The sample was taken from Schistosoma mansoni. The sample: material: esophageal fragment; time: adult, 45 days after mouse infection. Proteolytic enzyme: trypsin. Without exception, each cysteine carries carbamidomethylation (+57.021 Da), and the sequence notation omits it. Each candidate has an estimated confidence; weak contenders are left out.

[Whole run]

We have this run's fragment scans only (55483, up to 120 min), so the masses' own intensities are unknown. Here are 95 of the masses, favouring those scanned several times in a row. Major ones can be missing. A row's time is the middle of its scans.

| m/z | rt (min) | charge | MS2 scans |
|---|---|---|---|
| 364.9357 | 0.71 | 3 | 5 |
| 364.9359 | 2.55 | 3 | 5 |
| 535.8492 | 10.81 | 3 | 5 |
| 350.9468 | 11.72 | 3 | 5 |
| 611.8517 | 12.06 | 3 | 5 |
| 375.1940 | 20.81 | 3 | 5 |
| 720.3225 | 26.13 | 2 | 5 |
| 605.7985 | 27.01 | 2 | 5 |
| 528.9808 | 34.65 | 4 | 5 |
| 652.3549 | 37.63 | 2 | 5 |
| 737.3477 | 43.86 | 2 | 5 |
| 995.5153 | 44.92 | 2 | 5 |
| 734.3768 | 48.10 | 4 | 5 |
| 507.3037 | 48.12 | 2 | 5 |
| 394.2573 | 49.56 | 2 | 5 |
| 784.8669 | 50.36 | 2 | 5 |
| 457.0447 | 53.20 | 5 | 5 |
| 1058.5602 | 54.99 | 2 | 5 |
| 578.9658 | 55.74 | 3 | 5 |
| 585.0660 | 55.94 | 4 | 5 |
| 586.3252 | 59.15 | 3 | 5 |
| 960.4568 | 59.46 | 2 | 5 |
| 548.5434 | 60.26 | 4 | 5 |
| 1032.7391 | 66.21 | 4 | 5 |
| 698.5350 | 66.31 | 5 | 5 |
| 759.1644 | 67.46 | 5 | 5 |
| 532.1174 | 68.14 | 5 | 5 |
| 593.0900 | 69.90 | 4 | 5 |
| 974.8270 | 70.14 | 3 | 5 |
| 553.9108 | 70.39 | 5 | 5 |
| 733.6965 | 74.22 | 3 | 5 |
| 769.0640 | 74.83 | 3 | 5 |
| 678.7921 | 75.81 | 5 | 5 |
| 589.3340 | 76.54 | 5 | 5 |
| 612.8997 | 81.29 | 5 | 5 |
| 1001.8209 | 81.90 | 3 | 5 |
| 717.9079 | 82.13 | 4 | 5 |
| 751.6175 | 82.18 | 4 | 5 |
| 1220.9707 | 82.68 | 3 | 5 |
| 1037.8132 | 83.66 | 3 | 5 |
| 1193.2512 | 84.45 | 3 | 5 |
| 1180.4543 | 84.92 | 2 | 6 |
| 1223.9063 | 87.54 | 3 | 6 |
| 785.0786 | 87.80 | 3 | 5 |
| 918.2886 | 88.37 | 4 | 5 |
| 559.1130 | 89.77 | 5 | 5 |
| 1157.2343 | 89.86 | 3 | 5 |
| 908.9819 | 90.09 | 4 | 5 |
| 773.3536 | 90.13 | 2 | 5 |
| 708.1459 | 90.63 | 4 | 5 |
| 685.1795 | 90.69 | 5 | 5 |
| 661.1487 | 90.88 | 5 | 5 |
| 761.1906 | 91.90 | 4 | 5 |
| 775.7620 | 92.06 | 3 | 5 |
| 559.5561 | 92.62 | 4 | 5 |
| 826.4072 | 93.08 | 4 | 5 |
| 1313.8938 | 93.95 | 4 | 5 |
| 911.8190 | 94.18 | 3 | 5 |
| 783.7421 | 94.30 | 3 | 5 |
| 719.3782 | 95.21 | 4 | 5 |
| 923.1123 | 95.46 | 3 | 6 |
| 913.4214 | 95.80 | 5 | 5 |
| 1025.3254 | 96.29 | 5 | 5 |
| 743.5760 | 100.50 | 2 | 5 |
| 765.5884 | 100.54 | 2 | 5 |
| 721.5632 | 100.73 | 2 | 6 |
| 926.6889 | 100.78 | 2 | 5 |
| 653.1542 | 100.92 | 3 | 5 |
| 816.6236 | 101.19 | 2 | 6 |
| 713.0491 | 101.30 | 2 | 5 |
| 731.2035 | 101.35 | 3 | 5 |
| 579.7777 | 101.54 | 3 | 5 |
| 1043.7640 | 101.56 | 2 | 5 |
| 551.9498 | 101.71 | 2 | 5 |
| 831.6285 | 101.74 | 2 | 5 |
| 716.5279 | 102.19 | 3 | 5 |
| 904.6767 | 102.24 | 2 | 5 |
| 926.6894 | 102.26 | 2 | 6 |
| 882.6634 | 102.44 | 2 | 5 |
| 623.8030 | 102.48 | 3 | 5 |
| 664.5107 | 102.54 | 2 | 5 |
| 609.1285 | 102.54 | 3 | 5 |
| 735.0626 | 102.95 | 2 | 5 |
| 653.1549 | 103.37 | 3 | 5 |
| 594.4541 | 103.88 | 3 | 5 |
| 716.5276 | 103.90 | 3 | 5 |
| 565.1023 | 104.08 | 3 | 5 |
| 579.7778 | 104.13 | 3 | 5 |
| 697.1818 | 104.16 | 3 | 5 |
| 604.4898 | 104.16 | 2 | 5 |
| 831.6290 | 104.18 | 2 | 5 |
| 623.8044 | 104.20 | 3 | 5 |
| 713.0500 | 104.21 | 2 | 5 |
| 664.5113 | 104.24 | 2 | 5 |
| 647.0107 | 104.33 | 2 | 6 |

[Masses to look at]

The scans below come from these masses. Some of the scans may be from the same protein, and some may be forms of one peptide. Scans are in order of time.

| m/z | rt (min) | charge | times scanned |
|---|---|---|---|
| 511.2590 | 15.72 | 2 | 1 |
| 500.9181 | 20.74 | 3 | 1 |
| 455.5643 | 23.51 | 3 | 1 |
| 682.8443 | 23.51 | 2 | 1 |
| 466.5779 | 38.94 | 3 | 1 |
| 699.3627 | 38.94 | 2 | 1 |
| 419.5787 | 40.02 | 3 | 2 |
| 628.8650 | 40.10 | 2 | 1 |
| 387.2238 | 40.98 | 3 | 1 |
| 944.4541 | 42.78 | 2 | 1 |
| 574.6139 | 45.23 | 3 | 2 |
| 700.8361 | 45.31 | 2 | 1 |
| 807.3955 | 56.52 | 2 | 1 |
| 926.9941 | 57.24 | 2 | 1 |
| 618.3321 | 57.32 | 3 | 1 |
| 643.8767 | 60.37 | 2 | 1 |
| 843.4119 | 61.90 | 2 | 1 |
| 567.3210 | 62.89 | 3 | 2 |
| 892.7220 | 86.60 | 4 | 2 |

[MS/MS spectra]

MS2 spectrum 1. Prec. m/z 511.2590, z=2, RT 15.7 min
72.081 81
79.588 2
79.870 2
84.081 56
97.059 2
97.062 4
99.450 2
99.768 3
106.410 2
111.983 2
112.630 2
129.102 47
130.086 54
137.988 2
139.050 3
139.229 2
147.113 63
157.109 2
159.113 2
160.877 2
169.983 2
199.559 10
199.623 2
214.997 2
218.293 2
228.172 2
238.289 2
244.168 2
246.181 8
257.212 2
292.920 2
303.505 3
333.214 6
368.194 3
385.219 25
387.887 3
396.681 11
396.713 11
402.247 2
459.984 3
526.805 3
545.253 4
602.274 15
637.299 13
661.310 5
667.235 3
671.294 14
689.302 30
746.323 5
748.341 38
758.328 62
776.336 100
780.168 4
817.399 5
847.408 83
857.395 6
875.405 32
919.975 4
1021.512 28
Annotated peaks:
mz,ion
72.081,immonium V
84.081,immonium K-17
129.102,y1-18
130.086,y1-17
147.113,y1
228.172,y2-18
246.181,y2
333.214,y3
368.194,b3-17
385.219,b3
545.253,b4
602.274,b5
637.299,y6
661.310,a6
671.294,b6-18
689.302,b6
748.341,a7
758.328,b7-18
776.336,b7
847.408,y8-18
857.395,b8-18
875.405,b8
1021.512,p
Sequence: RIDCGSSVK
ID confidence: firm
Source protein: Ig domain-containing protein (C4Q5U5)

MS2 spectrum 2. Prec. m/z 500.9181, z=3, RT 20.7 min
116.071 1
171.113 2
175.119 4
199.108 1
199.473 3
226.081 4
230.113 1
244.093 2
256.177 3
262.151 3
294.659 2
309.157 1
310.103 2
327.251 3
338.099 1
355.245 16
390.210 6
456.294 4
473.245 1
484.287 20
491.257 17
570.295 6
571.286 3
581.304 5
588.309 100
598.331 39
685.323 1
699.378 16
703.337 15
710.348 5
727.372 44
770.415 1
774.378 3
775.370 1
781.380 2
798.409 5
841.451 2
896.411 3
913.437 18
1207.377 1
Annotated peaks:
mz,ion
171.113,int. PT-28
175.119,y1
199.108,int. PT
226.081,int. EN-18
230.113,int. TQ
244.093,int. EN
256.177,b2
262.151,y2
294.659,y5^2
327.251,a3
355.245,b3
390.210,y3
456.294,a4
473.245,y4-18
484.287,b4
491.257,y4
570.295,y5-18
571.286,y5-17
581.304,b5-17
588.309,y5
598.331,b5
685.323,y6-18
699.378,a6
703.337,y6
710.348,b6-17
727.372,b6
770.415,a7
774.378,y7
781.380,b7-17
798.409,b7
896.411,b8-17
913.437,b8
Sequence: RVVENEADPTQSR
ID confidence: firm
Source protein: Ig domain-containing protein (C4Q5U5)

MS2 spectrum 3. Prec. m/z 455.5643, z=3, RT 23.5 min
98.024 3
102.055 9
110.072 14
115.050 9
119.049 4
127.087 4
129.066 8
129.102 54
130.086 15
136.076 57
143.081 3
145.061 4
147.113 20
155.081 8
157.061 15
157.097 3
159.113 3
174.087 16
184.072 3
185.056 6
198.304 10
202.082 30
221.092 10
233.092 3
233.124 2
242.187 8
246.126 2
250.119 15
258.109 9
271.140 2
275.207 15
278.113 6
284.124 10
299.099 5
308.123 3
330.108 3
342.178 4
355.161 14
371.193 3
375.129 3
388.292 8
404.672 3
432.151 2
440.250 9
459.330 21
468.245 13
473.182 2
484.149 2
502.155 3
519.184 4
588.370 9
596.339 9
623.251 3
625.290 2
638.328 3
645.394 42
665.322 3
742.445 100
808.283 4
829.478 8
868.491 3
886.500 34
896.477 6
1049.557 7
Annotated peaks:
mz,ion
102.055,immonium E
127.087,int. PG-28
129.102,y1-18
130.086,y1-17
136.076,immonium Y
145.061,int. GS
147.113,y1
155.081,int. PG
174.087,a2
184.072,b2-18
185.056,b2-17
202.082,b2
221.092,int. YG
242.187,int. LK
250.119,int. NY-28
258.109,int. GEA
275.207,y2
278.113,int. NY
284.124,int. PGE
299.099,b3-17
308.123,int. YGS
355.161,int. PGEA
371.193,int. GEAL
388.292,y3
459.330,y4
468.245,int. PGEAL
519.184,b5-17
588.370,y5
596.339,int. PGEALK
645.394,y6
742.445,y7
829.478,y8
868.491,y9-18
886.500,y9
1049.557,y10
Sequence: NSNYGSPGEALKK
ID confidence: firm
Source protein: Sh3 domain grb2-like protein B1 (Endophilin B1) (G4V6X1)

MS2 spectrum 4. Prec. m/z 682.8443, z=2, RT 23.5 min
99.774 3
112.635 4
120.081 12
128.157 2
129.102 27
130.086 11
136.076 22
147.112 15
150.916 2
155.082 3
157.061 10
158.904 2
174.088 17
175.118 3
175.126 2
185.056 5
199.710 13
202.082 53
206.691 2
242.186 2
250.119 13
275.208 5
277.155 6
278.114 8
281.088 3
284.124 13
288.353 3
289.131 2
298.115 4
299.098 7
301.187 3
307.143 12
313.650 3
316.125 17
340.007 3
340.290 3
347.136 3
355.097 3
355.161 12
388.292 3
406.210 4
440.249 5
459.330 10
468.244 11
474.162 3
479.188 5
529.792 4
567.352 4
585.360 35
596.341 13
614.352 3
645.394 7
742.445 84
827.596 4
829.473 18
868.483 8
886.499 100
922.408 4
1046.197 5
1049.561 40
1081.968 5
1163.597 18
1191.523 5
Same neutral mass as scan 3, in a different charge state and at about the same time. Recurring here: scan 3's y2, y3, y4, y6, y7, y8, y9 and y10.
Annotated peaks:
mz,ion
129.102,y1-18
130.086,y1-17
136.076,immonium Y
147.112,y1
155.082,int. PG
174.088,a2
185.056,b2-17
202.082,b2
242.186,int. LK
250.119,int. NY-28
275.208,y2
278.114,int. NY
284.124,int. PGE
298.115,b3-18
299.098,b3-17
316.125,b3
355.161,int. PGEA
388.292,y3
459.330,y4
468.244,int. PGEAL
479.188,b4
596.341,int. PGEALK
645.394,y6
742.445,y7
829.473,y8
868.483,y9-18
886.499,y9
1049.561,y10
1163.597,y11
Sequence: NSNYGSPGEALKK
ID confidence: firm
Source protein: Sh3 domain grb2-like protein B1 (Endophilin B1) (G4V6X1)

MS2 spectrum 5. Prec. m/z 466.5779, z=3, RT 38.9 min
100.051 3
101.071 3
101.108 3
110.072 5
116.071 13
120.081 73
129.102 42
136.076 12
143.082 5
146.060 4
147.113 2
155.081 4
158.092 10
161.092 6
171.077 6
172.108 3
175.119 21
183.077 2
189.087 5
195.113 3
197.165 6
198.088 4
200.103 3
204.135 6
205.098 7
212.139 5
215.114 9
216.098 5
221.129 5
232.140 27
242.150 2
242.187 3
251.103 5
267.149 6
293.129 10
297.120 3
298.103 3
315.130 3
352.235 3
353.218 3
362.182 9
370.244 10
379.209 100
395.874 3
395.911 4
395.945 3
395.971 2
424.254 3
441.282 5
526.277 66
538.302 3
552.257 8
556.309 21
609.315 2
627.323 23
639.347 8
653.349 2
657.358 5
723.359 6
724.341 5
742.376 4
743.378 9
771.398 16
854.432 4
Annotated peaks:
mz,ion
101.071,immonium Q
101.108,a1
120.081,immonium F
158.092,y1-17
172.108,int. QA-28
175.119,y1
198.088,int. TN-18
200.103,int. QA
205.098,int. FG
212.139,b4-18^2
215.114,y2-17
216.098,int. TN
232.140,y2
242.150,int. IQ
242.187,b2
315.130,int. QAD
352.235,b3-18
353.218,b3-17
362.182,y3-17
370.244,b3
379.209,y3
424.254,b4-17
441.282,b4
526.277,y4
538.302,b5-18
556.309,b5
609.315,y5-18
627.323,y5
639.347,b6-18
657.358,b6
723.359,y6-18
724.341,y6-17
771.398,b7
854.432,b8-18
Sequence: KIQADTNTFFGR
ID confidence: firm
Source protein: Sh3 domain grb2-like protein B1 (Endophilin B1) (G4V6X1)

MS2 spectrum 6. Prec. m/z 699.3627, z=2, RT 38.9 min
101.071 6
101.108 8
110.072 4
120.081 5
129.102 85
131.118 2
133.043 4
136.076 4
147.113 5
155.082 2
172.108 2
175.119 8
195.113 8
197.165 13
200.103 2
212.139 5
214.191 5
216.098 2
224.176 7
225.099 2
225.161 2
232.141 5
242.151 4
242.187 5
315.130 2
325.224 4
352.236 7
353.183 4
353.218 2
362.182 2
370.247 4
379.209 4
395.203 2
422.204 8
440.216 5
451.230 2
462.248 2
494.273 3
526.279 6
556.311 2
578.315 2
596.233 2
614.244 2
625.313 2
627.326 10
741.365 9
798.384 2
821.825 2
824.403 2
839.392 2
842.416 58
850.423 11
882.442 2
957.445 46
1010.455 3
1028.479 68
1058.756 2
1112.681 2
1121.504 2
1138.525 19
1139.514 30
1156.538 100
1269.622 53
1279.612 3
Same neutral mass as scan 5, at another charge and at about the same time. Recurring here: that scan's b2, b3, b5, y1, y2, y3, y4 and y5.
Annotated peaks:
mz,ion
101.071,immonium Q
101.108,a1
120.081,immonium F
172.108,int. QA-28
175.119,y1
200.103,int. QA
214.191,a2
216.098,int. TN
224.176,b2-18
225.161,b2-17
232.141,y2
242.151,int. IQ
242.187,b2
315.130,int. QAD
352.236,b3-18
353.218,b3-17
362.182,y3-17
370.247,b3
379.209,y3
526.279,y4
556.311,b5
627.326,y5
741.365,y6
824.403,y7-18
842.416,y7
957.445,y8
1028.479,y9
1138.525,y10-18
1139.514,y10-17
1156.538,y10
1269.622,y11
Sequence: KIQADTNTFFGR
ID confidence: firm
Source protein: Sh3 domain grb2-like protein B1 (Endophilin B1) (G4V6X1)
Probably mixed in: HSGLVTCQSNCPQYTWR (3+), giving b2 225.099, b4 395.203, y3 462.248, b5 494.273, y4 625.313, y6 850.423, y7 1010.455

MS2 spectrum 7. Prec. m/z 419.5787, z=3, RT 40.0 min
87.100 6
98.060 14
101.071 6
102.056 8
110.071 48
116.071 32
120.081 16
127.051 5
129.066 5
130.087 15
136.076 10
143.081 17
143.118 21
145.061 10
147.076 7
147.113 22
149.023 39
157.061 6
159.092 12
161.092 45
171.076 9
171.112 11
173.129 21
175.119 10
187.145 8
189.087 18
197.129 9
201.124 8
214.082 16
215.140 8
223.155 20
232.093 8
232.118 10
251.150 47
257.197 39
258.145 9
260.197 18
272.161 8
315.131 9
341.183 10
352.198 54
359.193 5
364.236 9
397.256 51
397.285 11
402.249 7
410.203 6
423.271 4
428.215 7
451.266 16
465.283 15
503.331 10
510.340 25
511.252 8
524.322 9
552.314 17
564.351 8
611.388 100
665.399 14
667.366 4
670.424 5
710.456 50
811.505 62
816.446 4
Annotated peaks:
mz,ion
110.071,immonium H
127.051,int. SG-18
130.087,y1-17
143.118,int. GL-28
145.061,int. SG
147.113,y1
161.092,a2
171.076,b2-18
171.112,int. GL
173.129,int. TV-28
187.145,int. LT-28
189.087,b2
197.129,int. LT-18
201.124,int. TV
214.082,int. SSG-18
215.140,int. LT
223.155,int. LH-28
232.093,int. SSG
251.150,int. LH
258.145,int. SGL
260.197,y2
272.161,int. GLT
315.131,b4-18
352.198,int. TLH
359.193,int. SGLT
364.236,int. LHI
397.256,y3
428.215,b5-18
451.266,int. VTLH
465.283,int. TLHI
510.340,y4
611.388,y5
710.456,y6
811.505,y7
Sequence: TSSGLTVTLHIK
ID confidence: firm
Source protein: Ig domain-containing protein (C4Q5U5)

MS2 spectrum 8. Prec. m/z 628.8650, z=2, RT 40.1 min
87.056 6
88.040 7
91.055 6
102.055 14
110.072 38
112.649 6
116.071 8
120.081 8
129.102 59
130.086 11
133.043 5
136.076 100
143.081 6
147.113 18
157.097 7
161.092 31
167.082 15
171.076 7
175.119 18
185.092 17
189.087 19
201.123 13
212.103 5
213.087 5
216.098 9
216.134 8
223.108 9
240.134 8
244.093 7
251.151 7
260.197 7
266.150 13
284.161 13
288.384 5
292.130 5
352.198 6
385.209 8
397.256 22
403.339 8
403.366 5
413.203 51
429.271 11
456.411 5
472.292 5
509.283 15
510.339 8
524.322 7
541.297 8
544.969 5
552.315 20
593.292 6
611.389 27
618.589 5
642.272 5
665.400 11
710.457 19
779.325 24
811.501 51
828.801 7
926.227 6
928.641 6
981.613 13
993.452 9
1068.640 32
Same neutral mass as scan 7, at another charge and at about the same time. The peaks in common include that scan's b2, y1, y2, y3, y4, y5, y6 and y7.
Annotated peaks:
mz,ion
110.072,immonium H
129.102,y1-18
130.086,y1-17
147.113,y1
161.092,a2
171.076,b2-18
189.087,b2
260.197,y2
352.198,int. TLH
397.256,y3
510.339,y4
611.389,y5
710.457,y6
811.501,y7
981.613,y9
1068.640,y10
Sequence: TSSGLTVTLHIK
ID confidence: firm
Source protein: Ig domain-containing protein (C4Q5U5)

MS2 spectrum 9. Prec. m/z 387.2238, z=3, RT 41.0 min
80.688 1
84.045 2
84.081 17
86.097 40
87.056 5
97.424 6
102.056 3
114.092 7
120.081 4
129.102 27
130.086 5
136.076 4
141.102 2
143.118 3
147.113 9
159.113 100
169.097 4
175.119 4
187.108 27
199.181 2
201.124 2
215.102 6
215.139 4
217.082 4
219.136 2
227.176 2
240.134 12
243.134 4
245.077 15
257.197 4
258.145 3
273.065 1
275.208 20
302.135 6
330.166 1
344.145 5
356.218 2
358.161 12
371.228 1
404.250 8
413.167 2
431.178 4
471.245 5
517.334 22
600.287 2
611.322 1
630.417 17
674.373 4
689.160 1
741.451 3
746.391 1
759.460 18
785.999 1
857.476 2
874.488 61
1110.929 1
Annotated peaks:
mz,ion
84.045,immonium E-18
84.081,immonium K-17
86.097,immonium L/I
102.056,immonium E
129.102,y1-18
130.086,y1-17
147.113,y1
159.113,a2
169.097,b2-18
187.108,b2
199.181,int. IL-28
215.102,int. VD
215.139,int. EI-28
217.082,int. DE-28
227.176,int. IL
240.134,int. EK-18
243.134,int. EI
245.077,int. DE
257.197,y2-18
258.145,int. EK
275.208,y2
302.135,int. SVD
344.145,int. VDE
356.218,int. EIL
358.161,int. DEI
371.228,y6-18^2
404.250,y3
431.178,int. SVDE
471.245,int. DEIL
517.334,y4
630.417,y5
741.451,y6-18
759.460,y6
874.488,y7
Sequence: VSVDEILEKK
ID confidence: firm
Source protein: Dolichyl-diphosphooligosaccharide-proteinglycos yl transferase-related (G4VH66)

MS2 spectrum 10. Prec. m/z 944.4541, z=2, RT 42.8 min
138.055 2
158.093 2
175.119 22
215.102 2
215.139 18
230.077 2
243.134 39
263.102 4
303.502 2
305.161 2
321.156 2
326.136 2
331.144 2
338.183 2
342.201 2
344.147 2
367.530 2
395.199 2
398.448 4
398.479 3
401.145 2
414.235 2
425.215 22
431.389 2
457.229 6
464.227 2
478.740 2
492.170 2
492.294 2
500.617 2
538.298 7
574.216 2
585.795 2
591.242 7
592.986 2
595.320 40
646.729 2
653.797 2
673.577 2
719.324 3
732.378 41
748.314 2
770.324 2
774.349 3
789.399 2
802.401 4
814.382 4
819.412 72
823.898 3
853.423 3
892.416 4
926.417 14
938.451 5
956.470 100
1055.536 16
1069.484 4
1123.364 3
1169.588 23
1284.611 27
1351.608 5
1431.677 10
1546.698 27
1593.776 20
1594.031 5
Annotated peaks:
mz,ion
158.093,y1-17
175.119,y1
215.102,int. VD
215.139,a2
230.077,int. DN
243.134,b2
263.102,int. DF
321.156,y2-17
326.136,int. EVD-18
338.183,y2
342.201,b3
344.147,int. EVD
425.215,y3
457.229,b4
478.740,y8^2
492.170,int. DFDN
538.298,y4
595.320,y5
719.324,b6
732.378,y6
814.382,y14-18^2
819.412,y7
938.451,y8-18
956.470,y8
1055.536,y9
1169.588,y10
1284.611,y11
1431.677,y12
1546.698,y13
Sequence: LEVDFDNVHSHGISYR
ID confidence: firm
Source protein: Ig domain-containing protein (C4Q5U5)

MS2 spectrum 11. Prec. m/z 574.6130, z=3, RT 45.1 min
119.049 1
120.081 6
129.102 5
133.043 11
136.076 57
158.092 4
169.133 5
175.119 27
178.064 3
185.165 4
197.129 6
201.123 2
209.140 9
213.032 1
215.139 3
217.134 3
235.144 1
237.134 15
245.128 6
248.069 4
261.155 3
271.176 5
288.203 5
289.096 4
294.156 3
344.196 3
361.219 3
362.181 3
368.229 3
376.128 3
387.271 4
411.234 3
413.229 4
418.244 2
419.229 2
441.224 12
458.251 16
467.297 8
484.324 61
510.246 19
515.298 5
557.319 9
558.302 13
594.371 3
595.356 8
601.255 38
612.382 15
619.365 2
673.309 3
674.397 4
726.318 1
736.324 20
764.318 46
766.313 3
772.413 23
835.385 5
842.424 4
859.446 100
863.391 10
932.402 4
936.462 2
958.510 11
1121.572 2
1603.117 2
Annotated peaks:
mz,ion
120.081,immonium F
133.043,immonium C(cam)
136.076,immonium Y
158.092,y1-17
169.133,int. PV-28
175.119,y1
197.129,int. PV
209.140,a2
237.134,b2
248.069,int. SC
271.176,y2-17
288.203,y2
289.096,int. CQ
294.156,b3
376.128,int. SCQ
387.271,y3
413.229,a4
441.224,b4
467.297,y4-17
484.324,y4
595.356,y5-17
601.255,b5
612.382,y5
736.324,a6
764.318,b6
772.413,y6
842.424,y7-17
859.446,y7
863.391,b7
932.402,b8-18
958.510,y8
1121.572,y9
Sequence: HVGFCYVSCQPVIR
ID confidence: firm
Source protein: Ig domain-containing protein (C4Q5U5)

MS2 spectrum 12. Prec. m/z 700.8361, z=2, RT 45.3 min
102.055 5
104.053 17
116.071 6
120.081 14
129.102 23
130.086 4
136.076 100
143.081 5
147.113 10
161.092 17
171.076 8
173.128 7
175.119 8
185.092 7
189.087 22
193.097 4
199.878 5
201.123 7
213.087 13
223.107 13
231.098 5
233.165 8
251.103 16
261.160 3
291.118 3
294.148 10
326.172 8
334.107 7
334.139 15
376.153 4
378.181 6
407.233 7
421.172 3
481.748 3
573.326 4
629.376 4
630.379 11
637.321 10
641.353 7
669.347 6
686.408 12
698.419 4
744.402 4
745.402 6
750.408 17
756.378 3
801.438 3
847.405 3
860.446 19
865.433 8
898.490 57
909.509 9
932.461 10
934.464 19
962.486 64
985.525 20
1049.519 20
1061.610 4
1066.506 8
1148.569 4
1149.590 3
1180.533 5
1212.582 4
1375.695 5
Annotated peaks:
mz,ion
102.055,immonium E
104.053,immonium M
129.102,y1-18
130.086,y1-17
136.076,immonium Y
147.113,y1
161.092,a2
171.076,b2-18
185.092,int. SP
189.087,b2
213.087,int. PD
223.107,int. SY-28
231.098,int. TE
251.103,int. SY
294.148,y2
326.172,int. PDL
334.139,b3-18
407.233,y3
421.172,b4-18
481.748,y8^2
573.326,y5-64
637.321,y5
669.347,int. PDLTEL
686.408,y6-64
750.408,y6
801.438,y7-64
865.433,y7
898.490,y8-64
962.486,y8
985.525,y9-64
1049.519,y9
1212.582,y10
Sequence: TSYSPDLTELM[+15.9949]K
ID confidence: firm
Source protein: Sh3 domain grb2-like protein B1 (Endophilin B1) (G4V6X1)

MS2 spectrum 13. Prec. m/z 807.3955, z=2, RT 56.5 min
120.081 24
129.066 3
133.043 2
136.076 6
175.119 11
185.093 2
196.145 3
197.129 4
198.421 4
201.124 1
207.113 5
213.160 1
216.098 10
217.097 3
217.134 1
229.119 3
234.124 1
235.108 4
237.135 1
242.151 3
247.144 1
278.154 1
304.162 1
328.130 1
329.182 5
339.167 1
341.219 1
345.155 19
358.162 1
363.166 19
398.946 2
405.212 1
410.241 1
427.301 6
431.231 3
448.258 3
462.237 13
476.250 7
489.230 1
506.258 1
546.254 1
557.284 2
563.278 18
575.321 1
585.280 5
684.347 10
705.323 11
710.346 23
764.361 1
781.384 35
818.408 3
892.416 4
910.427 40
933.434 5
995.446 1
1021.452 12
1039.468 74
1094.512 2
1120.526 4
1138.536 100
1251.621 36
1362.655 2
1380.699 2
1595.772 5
Annotated peaks:
mz,ion
120.081,immonium F
175.119,y1
201.124,int. VE-28
207.113,a2
213.160,int. IV
216.098,int. SQ
217.097,b2-18
229.119,int. VE
235.108,b2
242.151,int. QI
304.162,y2
329.182,int. SQI
341.219,int. QIV
345.155,b3-18
358.162,int. VEE
363.166,b3
405.212,y3
448.258,a4
476.250,b4
489.230,y4-17
506.258,y4
546.254,y5-17
563.278,y5
575.321,b5
710.346,y6
764.361,y7-17
781.384,y7
892.416,y8-18
910.427,y8
1021.452,y9-18
1039.468,y9
1120.526,y10-18
1138.536,y10
1251.621,y11
1362.655,y12-17
Sequence: FSQIVEEAFGTTER
ID confidence: firm
Source protein: Sh3 domain grb2-like protein B1 (Endophilin B1) (G4V6X1)
Probably mixed in: YANVHVPNSPFCVDIGGEPSMK (3+), giving y2 278.154, y4 462.237, b5 585.280, b6 684.347, y7 705.323, y8 818.408, y9 933.434

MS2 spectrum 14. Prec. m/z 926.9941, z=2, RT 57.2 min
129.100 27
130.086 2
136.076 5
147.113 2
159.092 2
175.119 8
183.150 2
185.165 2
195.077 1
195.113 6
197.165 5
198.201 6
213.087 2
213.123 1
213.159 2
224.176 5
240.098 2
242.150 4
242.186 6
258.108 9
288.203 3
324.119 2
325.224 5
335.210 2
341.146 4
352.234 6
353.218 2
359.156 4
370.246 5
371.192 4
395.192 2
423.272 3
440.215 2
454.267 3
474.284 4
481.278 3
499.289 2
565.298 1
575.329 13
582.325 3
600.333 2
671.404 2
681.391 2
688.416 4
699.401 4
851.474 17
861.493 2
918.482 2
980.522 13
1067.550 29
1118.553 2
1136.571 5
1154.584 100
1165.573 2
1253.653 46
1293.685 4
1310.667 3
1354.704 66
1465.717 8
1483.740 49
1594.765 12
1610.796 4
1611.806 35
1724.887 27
Annotated peaks:
mz,ion
136.076,immonium Y
159.092,immonium W
175.119,y1
224.176,b2-18
240.098,int. QE-18
242.150,int. LQ
242.186,b2
258.108,int. QE
288.203,y2
341.146,int. QET-18
352.234,b3-18
353.218,b3-17
359.156,int. QET
370.246,b3
371.192,int. LQE
474.284,y3
481.278,b4-18
499.289,b4
575.329,y4
582.325,b5-18
600.333,b5
671.404,a6
681.391,b6-18
688.416,y5
699.401,b6
851.474,y6
918.482,p-17^2
980.522,y7
1067.550,y8
1136.571,y9-18
1154.584,y9
1165.573,b10
1253.653,y10
1354.704,y11
1465.717,y12-18
1483.740,y12
1594.765,y13-17
1611.806,y13
1724.887,y14
Sequence: KLQETVSSEYITWLR
ID confidence: firm
Source protein: Sh3 domain grb2-like protein B1 (Endophilin B1) (G4V6X1)

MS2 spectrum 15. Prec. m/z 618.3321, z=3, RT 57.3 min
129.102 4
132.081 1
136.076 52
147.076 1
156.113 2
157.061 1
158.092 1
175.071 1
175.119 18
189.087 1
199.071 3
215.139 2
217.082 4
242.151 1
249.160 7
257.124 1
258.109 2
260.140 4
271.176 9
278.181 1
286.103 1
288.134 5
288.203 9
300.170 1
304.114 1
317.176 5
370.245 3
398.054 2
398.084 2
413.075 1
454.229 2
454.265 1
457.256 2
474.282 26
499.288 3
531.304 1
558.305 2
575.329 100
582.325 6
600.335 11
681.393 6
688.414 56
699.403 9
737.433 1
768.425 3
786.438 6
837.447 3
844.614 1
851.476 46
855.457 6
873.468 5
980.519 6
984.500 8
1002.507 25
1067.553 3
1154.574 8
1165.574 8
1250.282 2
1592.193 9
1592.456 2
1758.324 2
The same neutral mass as scan 14, in a different charge state and at about the same time. The peaks in common include that scan's y2, y3, y4, y5, y6, y7, y8 and y9.
Annotated peaks:
mz,ion
136.076,immonium Y
147.076,int. SS-28
157.061,int. SS-18
158.092,y1-17
175.071,int. SS
175.119,y1
189.087,int. SE-28
199.071,int. SE-18
215.139,int. IT
217.082,int. SE
242.151,int. LQ
258.109,int. QE
260.140,int. TW-28
271.176,y2-17
286.103,int. SSE-18
288.134,int. TW
288.203,y2
300.170,int. WL
304.114,int. SSE
370.245,b3
457.256,y3-17
474.282,y3
499.288,b4
558.305,y4-17
575.329,y4
582.325,b5-18
600.335,b5
681.393,b6-18
688.414,y5
699.403,b6
768.425,b7-18
786.438,b7
851.476,y6
855.457,b8-18
873.468,b8
980.519,y7
984.500,b9-18
1002.507,b9
1067.553,y8
1154.574,y9
1165.574,b10
Sequence: KLQETVSSEYITWLR
ID confidence: firm
Source protein: Sh3 domain grb2-like protein B1 (Endophilin B1) (G4V6X1)

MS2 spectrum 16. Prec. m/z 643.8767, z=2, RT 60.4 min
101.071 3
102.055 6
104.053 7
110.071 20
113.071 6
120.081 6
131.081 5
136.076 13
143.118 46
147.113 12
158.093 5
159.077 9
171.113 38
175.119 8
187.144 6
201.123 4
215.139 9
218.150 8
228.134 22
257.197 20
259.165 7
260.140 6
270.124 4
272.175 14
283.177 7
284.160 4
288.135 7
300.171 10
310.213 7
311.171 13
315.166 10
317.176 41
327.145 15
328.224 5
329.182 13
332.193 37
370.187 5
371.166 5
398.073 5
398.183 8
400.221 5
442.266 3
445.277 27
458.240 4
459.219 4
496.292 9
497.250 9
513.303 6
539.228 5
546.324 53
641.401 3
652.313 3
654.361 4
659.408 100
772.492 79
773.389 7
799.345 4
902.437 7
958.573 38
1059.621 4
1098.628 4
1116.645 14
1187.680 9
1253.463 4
Annotated peaks:
mz,ion
131.081,int. GT-28
143.118,a2
147.113,y1
159.077,int. GT
171.113,b2
187.144,int. LT-28
201.123,y2-17
215.139,int. LT
218.150,y2
228.134,b3
260.140,int. TW-28
270.124,int. TW-18
272.175,int. WI-28
288.135,int. TW
300.171,int. WI
310.213,int. ILT-18
311.171,b4-18
315.166,y3-17
328.224,int. ILT
329.182,b4
332.193,y3
400.221,int. TINA
442.266,int. LTIN
445.277,y4
458.240,int. GTWI
497.250,b5-18
546.324,y5
641.401,y6-18
659.408,y6
772.492,y7
958.573,y8
1059.621,y9
1098.628,y10-18
1116.645,y10
1187.680,y11
Sequence: VAGTWILTINAK
ID confidence: firm
Source protein: Ig domain-containing protein (C4Q5U5)

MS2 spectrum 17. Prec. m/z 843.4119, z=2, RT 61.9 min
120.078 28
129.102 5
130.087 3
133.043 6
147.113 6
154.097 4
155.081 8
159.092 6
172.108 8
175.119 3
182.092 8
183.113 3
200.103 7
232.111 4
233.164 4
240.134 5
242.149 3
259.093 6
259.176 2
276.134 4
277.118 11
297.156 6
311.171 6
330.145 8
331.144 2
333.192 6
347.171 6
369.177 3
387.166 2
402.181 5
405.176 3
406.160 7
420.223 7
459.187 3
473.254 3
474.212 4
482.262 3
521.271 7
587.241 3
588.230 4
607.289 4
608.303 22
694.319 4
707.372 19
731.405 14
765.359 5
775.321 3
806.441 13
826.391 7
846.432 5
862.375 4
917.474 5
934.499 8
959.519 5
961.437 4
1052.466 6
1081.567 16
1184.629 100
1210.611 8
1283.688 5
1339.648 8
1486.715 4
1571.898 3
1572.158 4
Annotated peaks:
mz,ion
120.078,immonium F
129.102,y1-18
130.087,y1-17
147.113,y1
159.092,immonium W
172.108,a2
182.092,b2-18
200.103,b2
259.093,int. EE
276.134,int. FQ
277.118,int. FE
330.145,b3-17
333.192,y2
347.171,b3
387.166,int. EFQ-18
405.176,int. EFQ
406.160,int. FEE
420.223,y3
459.187,b4-17
521.271,y4
587.241,b5-18
588.230,b5-17
608.303,y5
707.372,y6
806.441,y7
862.375,b7-18
917.474,y8-17
934.499,y8
961.437,b8-18
1081.567,y9
1210.611,y10
1339.648,y11
1486.715,y12
Sequence: QAFEEFQVVSTSWK
ID confidence: firm
Source protein: Dolichyl-diphosphooligosaccharide-proteinglycos yl transferase-related (G4VH66)

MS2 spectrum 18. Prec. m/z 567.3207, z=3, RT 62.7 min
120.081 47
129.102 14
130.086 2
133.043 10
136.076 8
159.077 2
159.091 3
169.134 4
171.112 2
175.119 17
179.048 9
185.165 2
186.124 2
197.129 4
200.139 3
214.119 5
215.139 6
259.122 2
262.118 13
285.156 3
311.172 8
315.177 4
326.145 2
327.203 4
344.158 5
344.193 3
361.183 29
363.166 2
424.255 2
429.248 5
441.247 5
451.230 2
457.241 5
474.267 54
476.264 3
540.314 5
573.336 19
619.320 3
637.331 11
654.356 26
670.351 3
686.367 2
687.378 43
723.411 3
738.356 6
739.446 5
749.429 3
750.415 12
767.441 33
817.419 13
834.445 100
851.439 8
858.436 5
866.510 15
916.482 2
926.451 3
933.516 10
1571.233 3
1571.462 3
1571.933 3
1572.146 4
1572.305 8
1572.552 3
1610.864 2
Annotated peaks:
mz,ion
120.081,immonium F
169.134,int. PV-28
171.112,int. IG
175.119,y1
186.124,int. VN-28
197.129,int. PV
214.119,int. VN
262.118,int. FN
311.172,int. NPV
327.203,int. VNL
344.158,y3-17
344.193,b3
361.183,y3
424.255,int. PVNL
441.247,b4
457.241,y4-17
474.267,y4
540.314,b5
573.336,y5
637.331,b6-17
654.356,b6
670.351,y6-17
687.378,y6
739.446,a7
749.429,b7-18
750.415,b7-17
767.441,b7
817.419,y7-17
834.445,y7
866.510,b8
916.482,y8-17
933.516,y8
Sequence: KTNPVNLVFNVIGER
ID confidence: firm
Source protein: Ig domain-containing protein (C4Q5U5)

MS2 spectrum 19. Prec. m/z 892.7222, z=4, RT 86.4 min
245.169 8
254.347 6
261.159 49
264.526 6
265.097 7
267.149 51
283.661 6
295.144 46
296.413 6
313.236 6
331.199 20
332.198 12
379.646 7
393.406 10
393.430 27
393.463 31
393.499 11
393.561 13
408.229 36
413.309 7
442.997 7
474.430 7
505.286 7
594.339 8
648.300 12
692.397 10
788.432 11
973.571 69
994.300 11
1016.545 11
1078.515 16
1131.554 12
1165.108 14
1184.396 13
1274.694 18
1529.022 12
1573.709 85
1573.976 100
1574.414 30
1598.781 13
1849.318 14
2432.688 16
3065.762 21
Annotated peaks:
mz,ion
261.159,b2
331.199,y3
332.198,int. FAI
408.229,b3
692.397,y6
973.571,y9
1165.108,y21^2
1274.694,y12
Sequence: LFFAIADFDKAPGVFEFLHQETAPAIVYVSPK
ID confidence: tentative
Source protein: Dolichyl-diphosphooligosaccharide-proteinglycos yl transferase-related (G4VH66), if the peptide is right

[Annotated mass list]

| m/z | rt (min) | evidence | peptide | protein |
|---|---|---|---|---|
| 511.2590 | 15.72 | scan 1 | RIDCGSSVK | Ig domain-containing protein (C4Q5U5) |
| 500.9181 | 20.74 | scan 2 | RVVENEADPTQSR | Ig domain-containing protein (C4Q5U5) |
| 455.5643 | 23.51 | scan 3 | NSNYGSPGEALKK | Sh3 domain grb2-like protein B1 (Endophilin B1) (G4V6X1) |
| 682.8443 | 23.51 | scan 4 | NSNYGSPGEALKK | Sh3 domain grb2-like protein B1 (Endophilin B1) (G4V6X1) |
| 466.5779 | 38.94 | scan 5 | KIQADTNTFFGR | Sh3 domain grb2-like protein B1 (Endophilin B1) (G4V6X1) |
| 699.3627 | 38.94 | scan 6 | KIQADTNTFFGR | Sh3 domain grb2-like protein B1 (Endophilin B1) (G4V6X1) |
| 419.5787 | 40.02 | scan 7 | TSSGLTVTLHIK | Ig domain-containing protein (C4Q5U5) |
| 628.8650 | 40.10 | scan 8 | TSSGLTVTLHIK | Ig domain-containing protein (C4Q5U5) |
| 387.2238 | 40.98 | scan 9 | VSVDEILEKK | Dolichyl-diphosphooligosaccharide-proteinglycos yl transferase-related (G4VH66) |
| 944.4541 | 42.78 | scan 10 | LEVDFDNVHSHGISYR | Ig domain-containing protein (C4Q5U5) |
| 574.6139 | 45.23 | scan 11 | HVGFCYVSCQPVIR | Ig domain-containing protein (C4Q5U5) |
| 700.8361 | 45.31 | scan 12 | TSYSPDLTELM[+15.9949]K | Sh3 domain grb2-like protein B1 (Endophilin B1) (G4V6X1) |
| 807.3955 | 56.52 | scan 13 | FSQIVEEAFGTTER | Sh3 domain grb2-like protein B1 (Endophilin B1) (G4V6X1) |
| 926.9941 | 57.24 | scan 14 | KLQETVSSEYITWLR | Sh3 domain grb2-like protein B1 (Endophilin B1) (G4V6X1) |
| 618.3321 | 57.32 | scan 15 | KLQETVSSEYITWLR | Sh3 domain grb2-like protein B1 (Endophilin B1) (G4V6X1) |
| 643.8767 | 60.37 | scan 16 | VAGTWILTINAK | Ig domain-containing protein (C4Q5U5) |
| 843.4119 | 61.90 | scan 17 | QAFEEFQVVSTSWK | Dolichyl-diphosphooligosaccharide-proteinglycos yl transferase-related (G4VH66) |
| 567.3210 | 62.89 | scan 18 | KTNPVNLVFNVIGER | Ig domain-containing protein (C4Q5U5) |
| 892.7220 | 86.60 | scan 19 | LFFAIADFDKAPGVFEFLHQETAPAIVYVSPK (uncertain) | Dolichyl-diphosphooligosaccharide-proteinglycos yl transferase-related (G4VH66), if the peptide is right |

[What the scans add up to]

- Scans 1, 2, 7, 8, 10, 11, 16 and 18: 7 peptides of Ig domain-containing protein (C4Q5U5). These scans cover residues 18-42, 48-62, 96-107, 113-124, 129-142 and 175-187 of its 291 residues.
- Scans 3, 4, 5, 6, 12, 13, 14 and 15: 5 peptides of Sh3 domain grb2-like protein B1 (Endophilin B1) (G4V6X1). These scans cover residues 5-42, 105-117 and 131-145 of its 248 residues.
- Scans 9 and 17: 2 peptides of Dolichyl-diphosphooligosaccharide-proteinglycos yl transferase-related (G4VH66). These scans cover residues 30-39 and 91-104 of its 334 residues. Scan 19 may belong here too.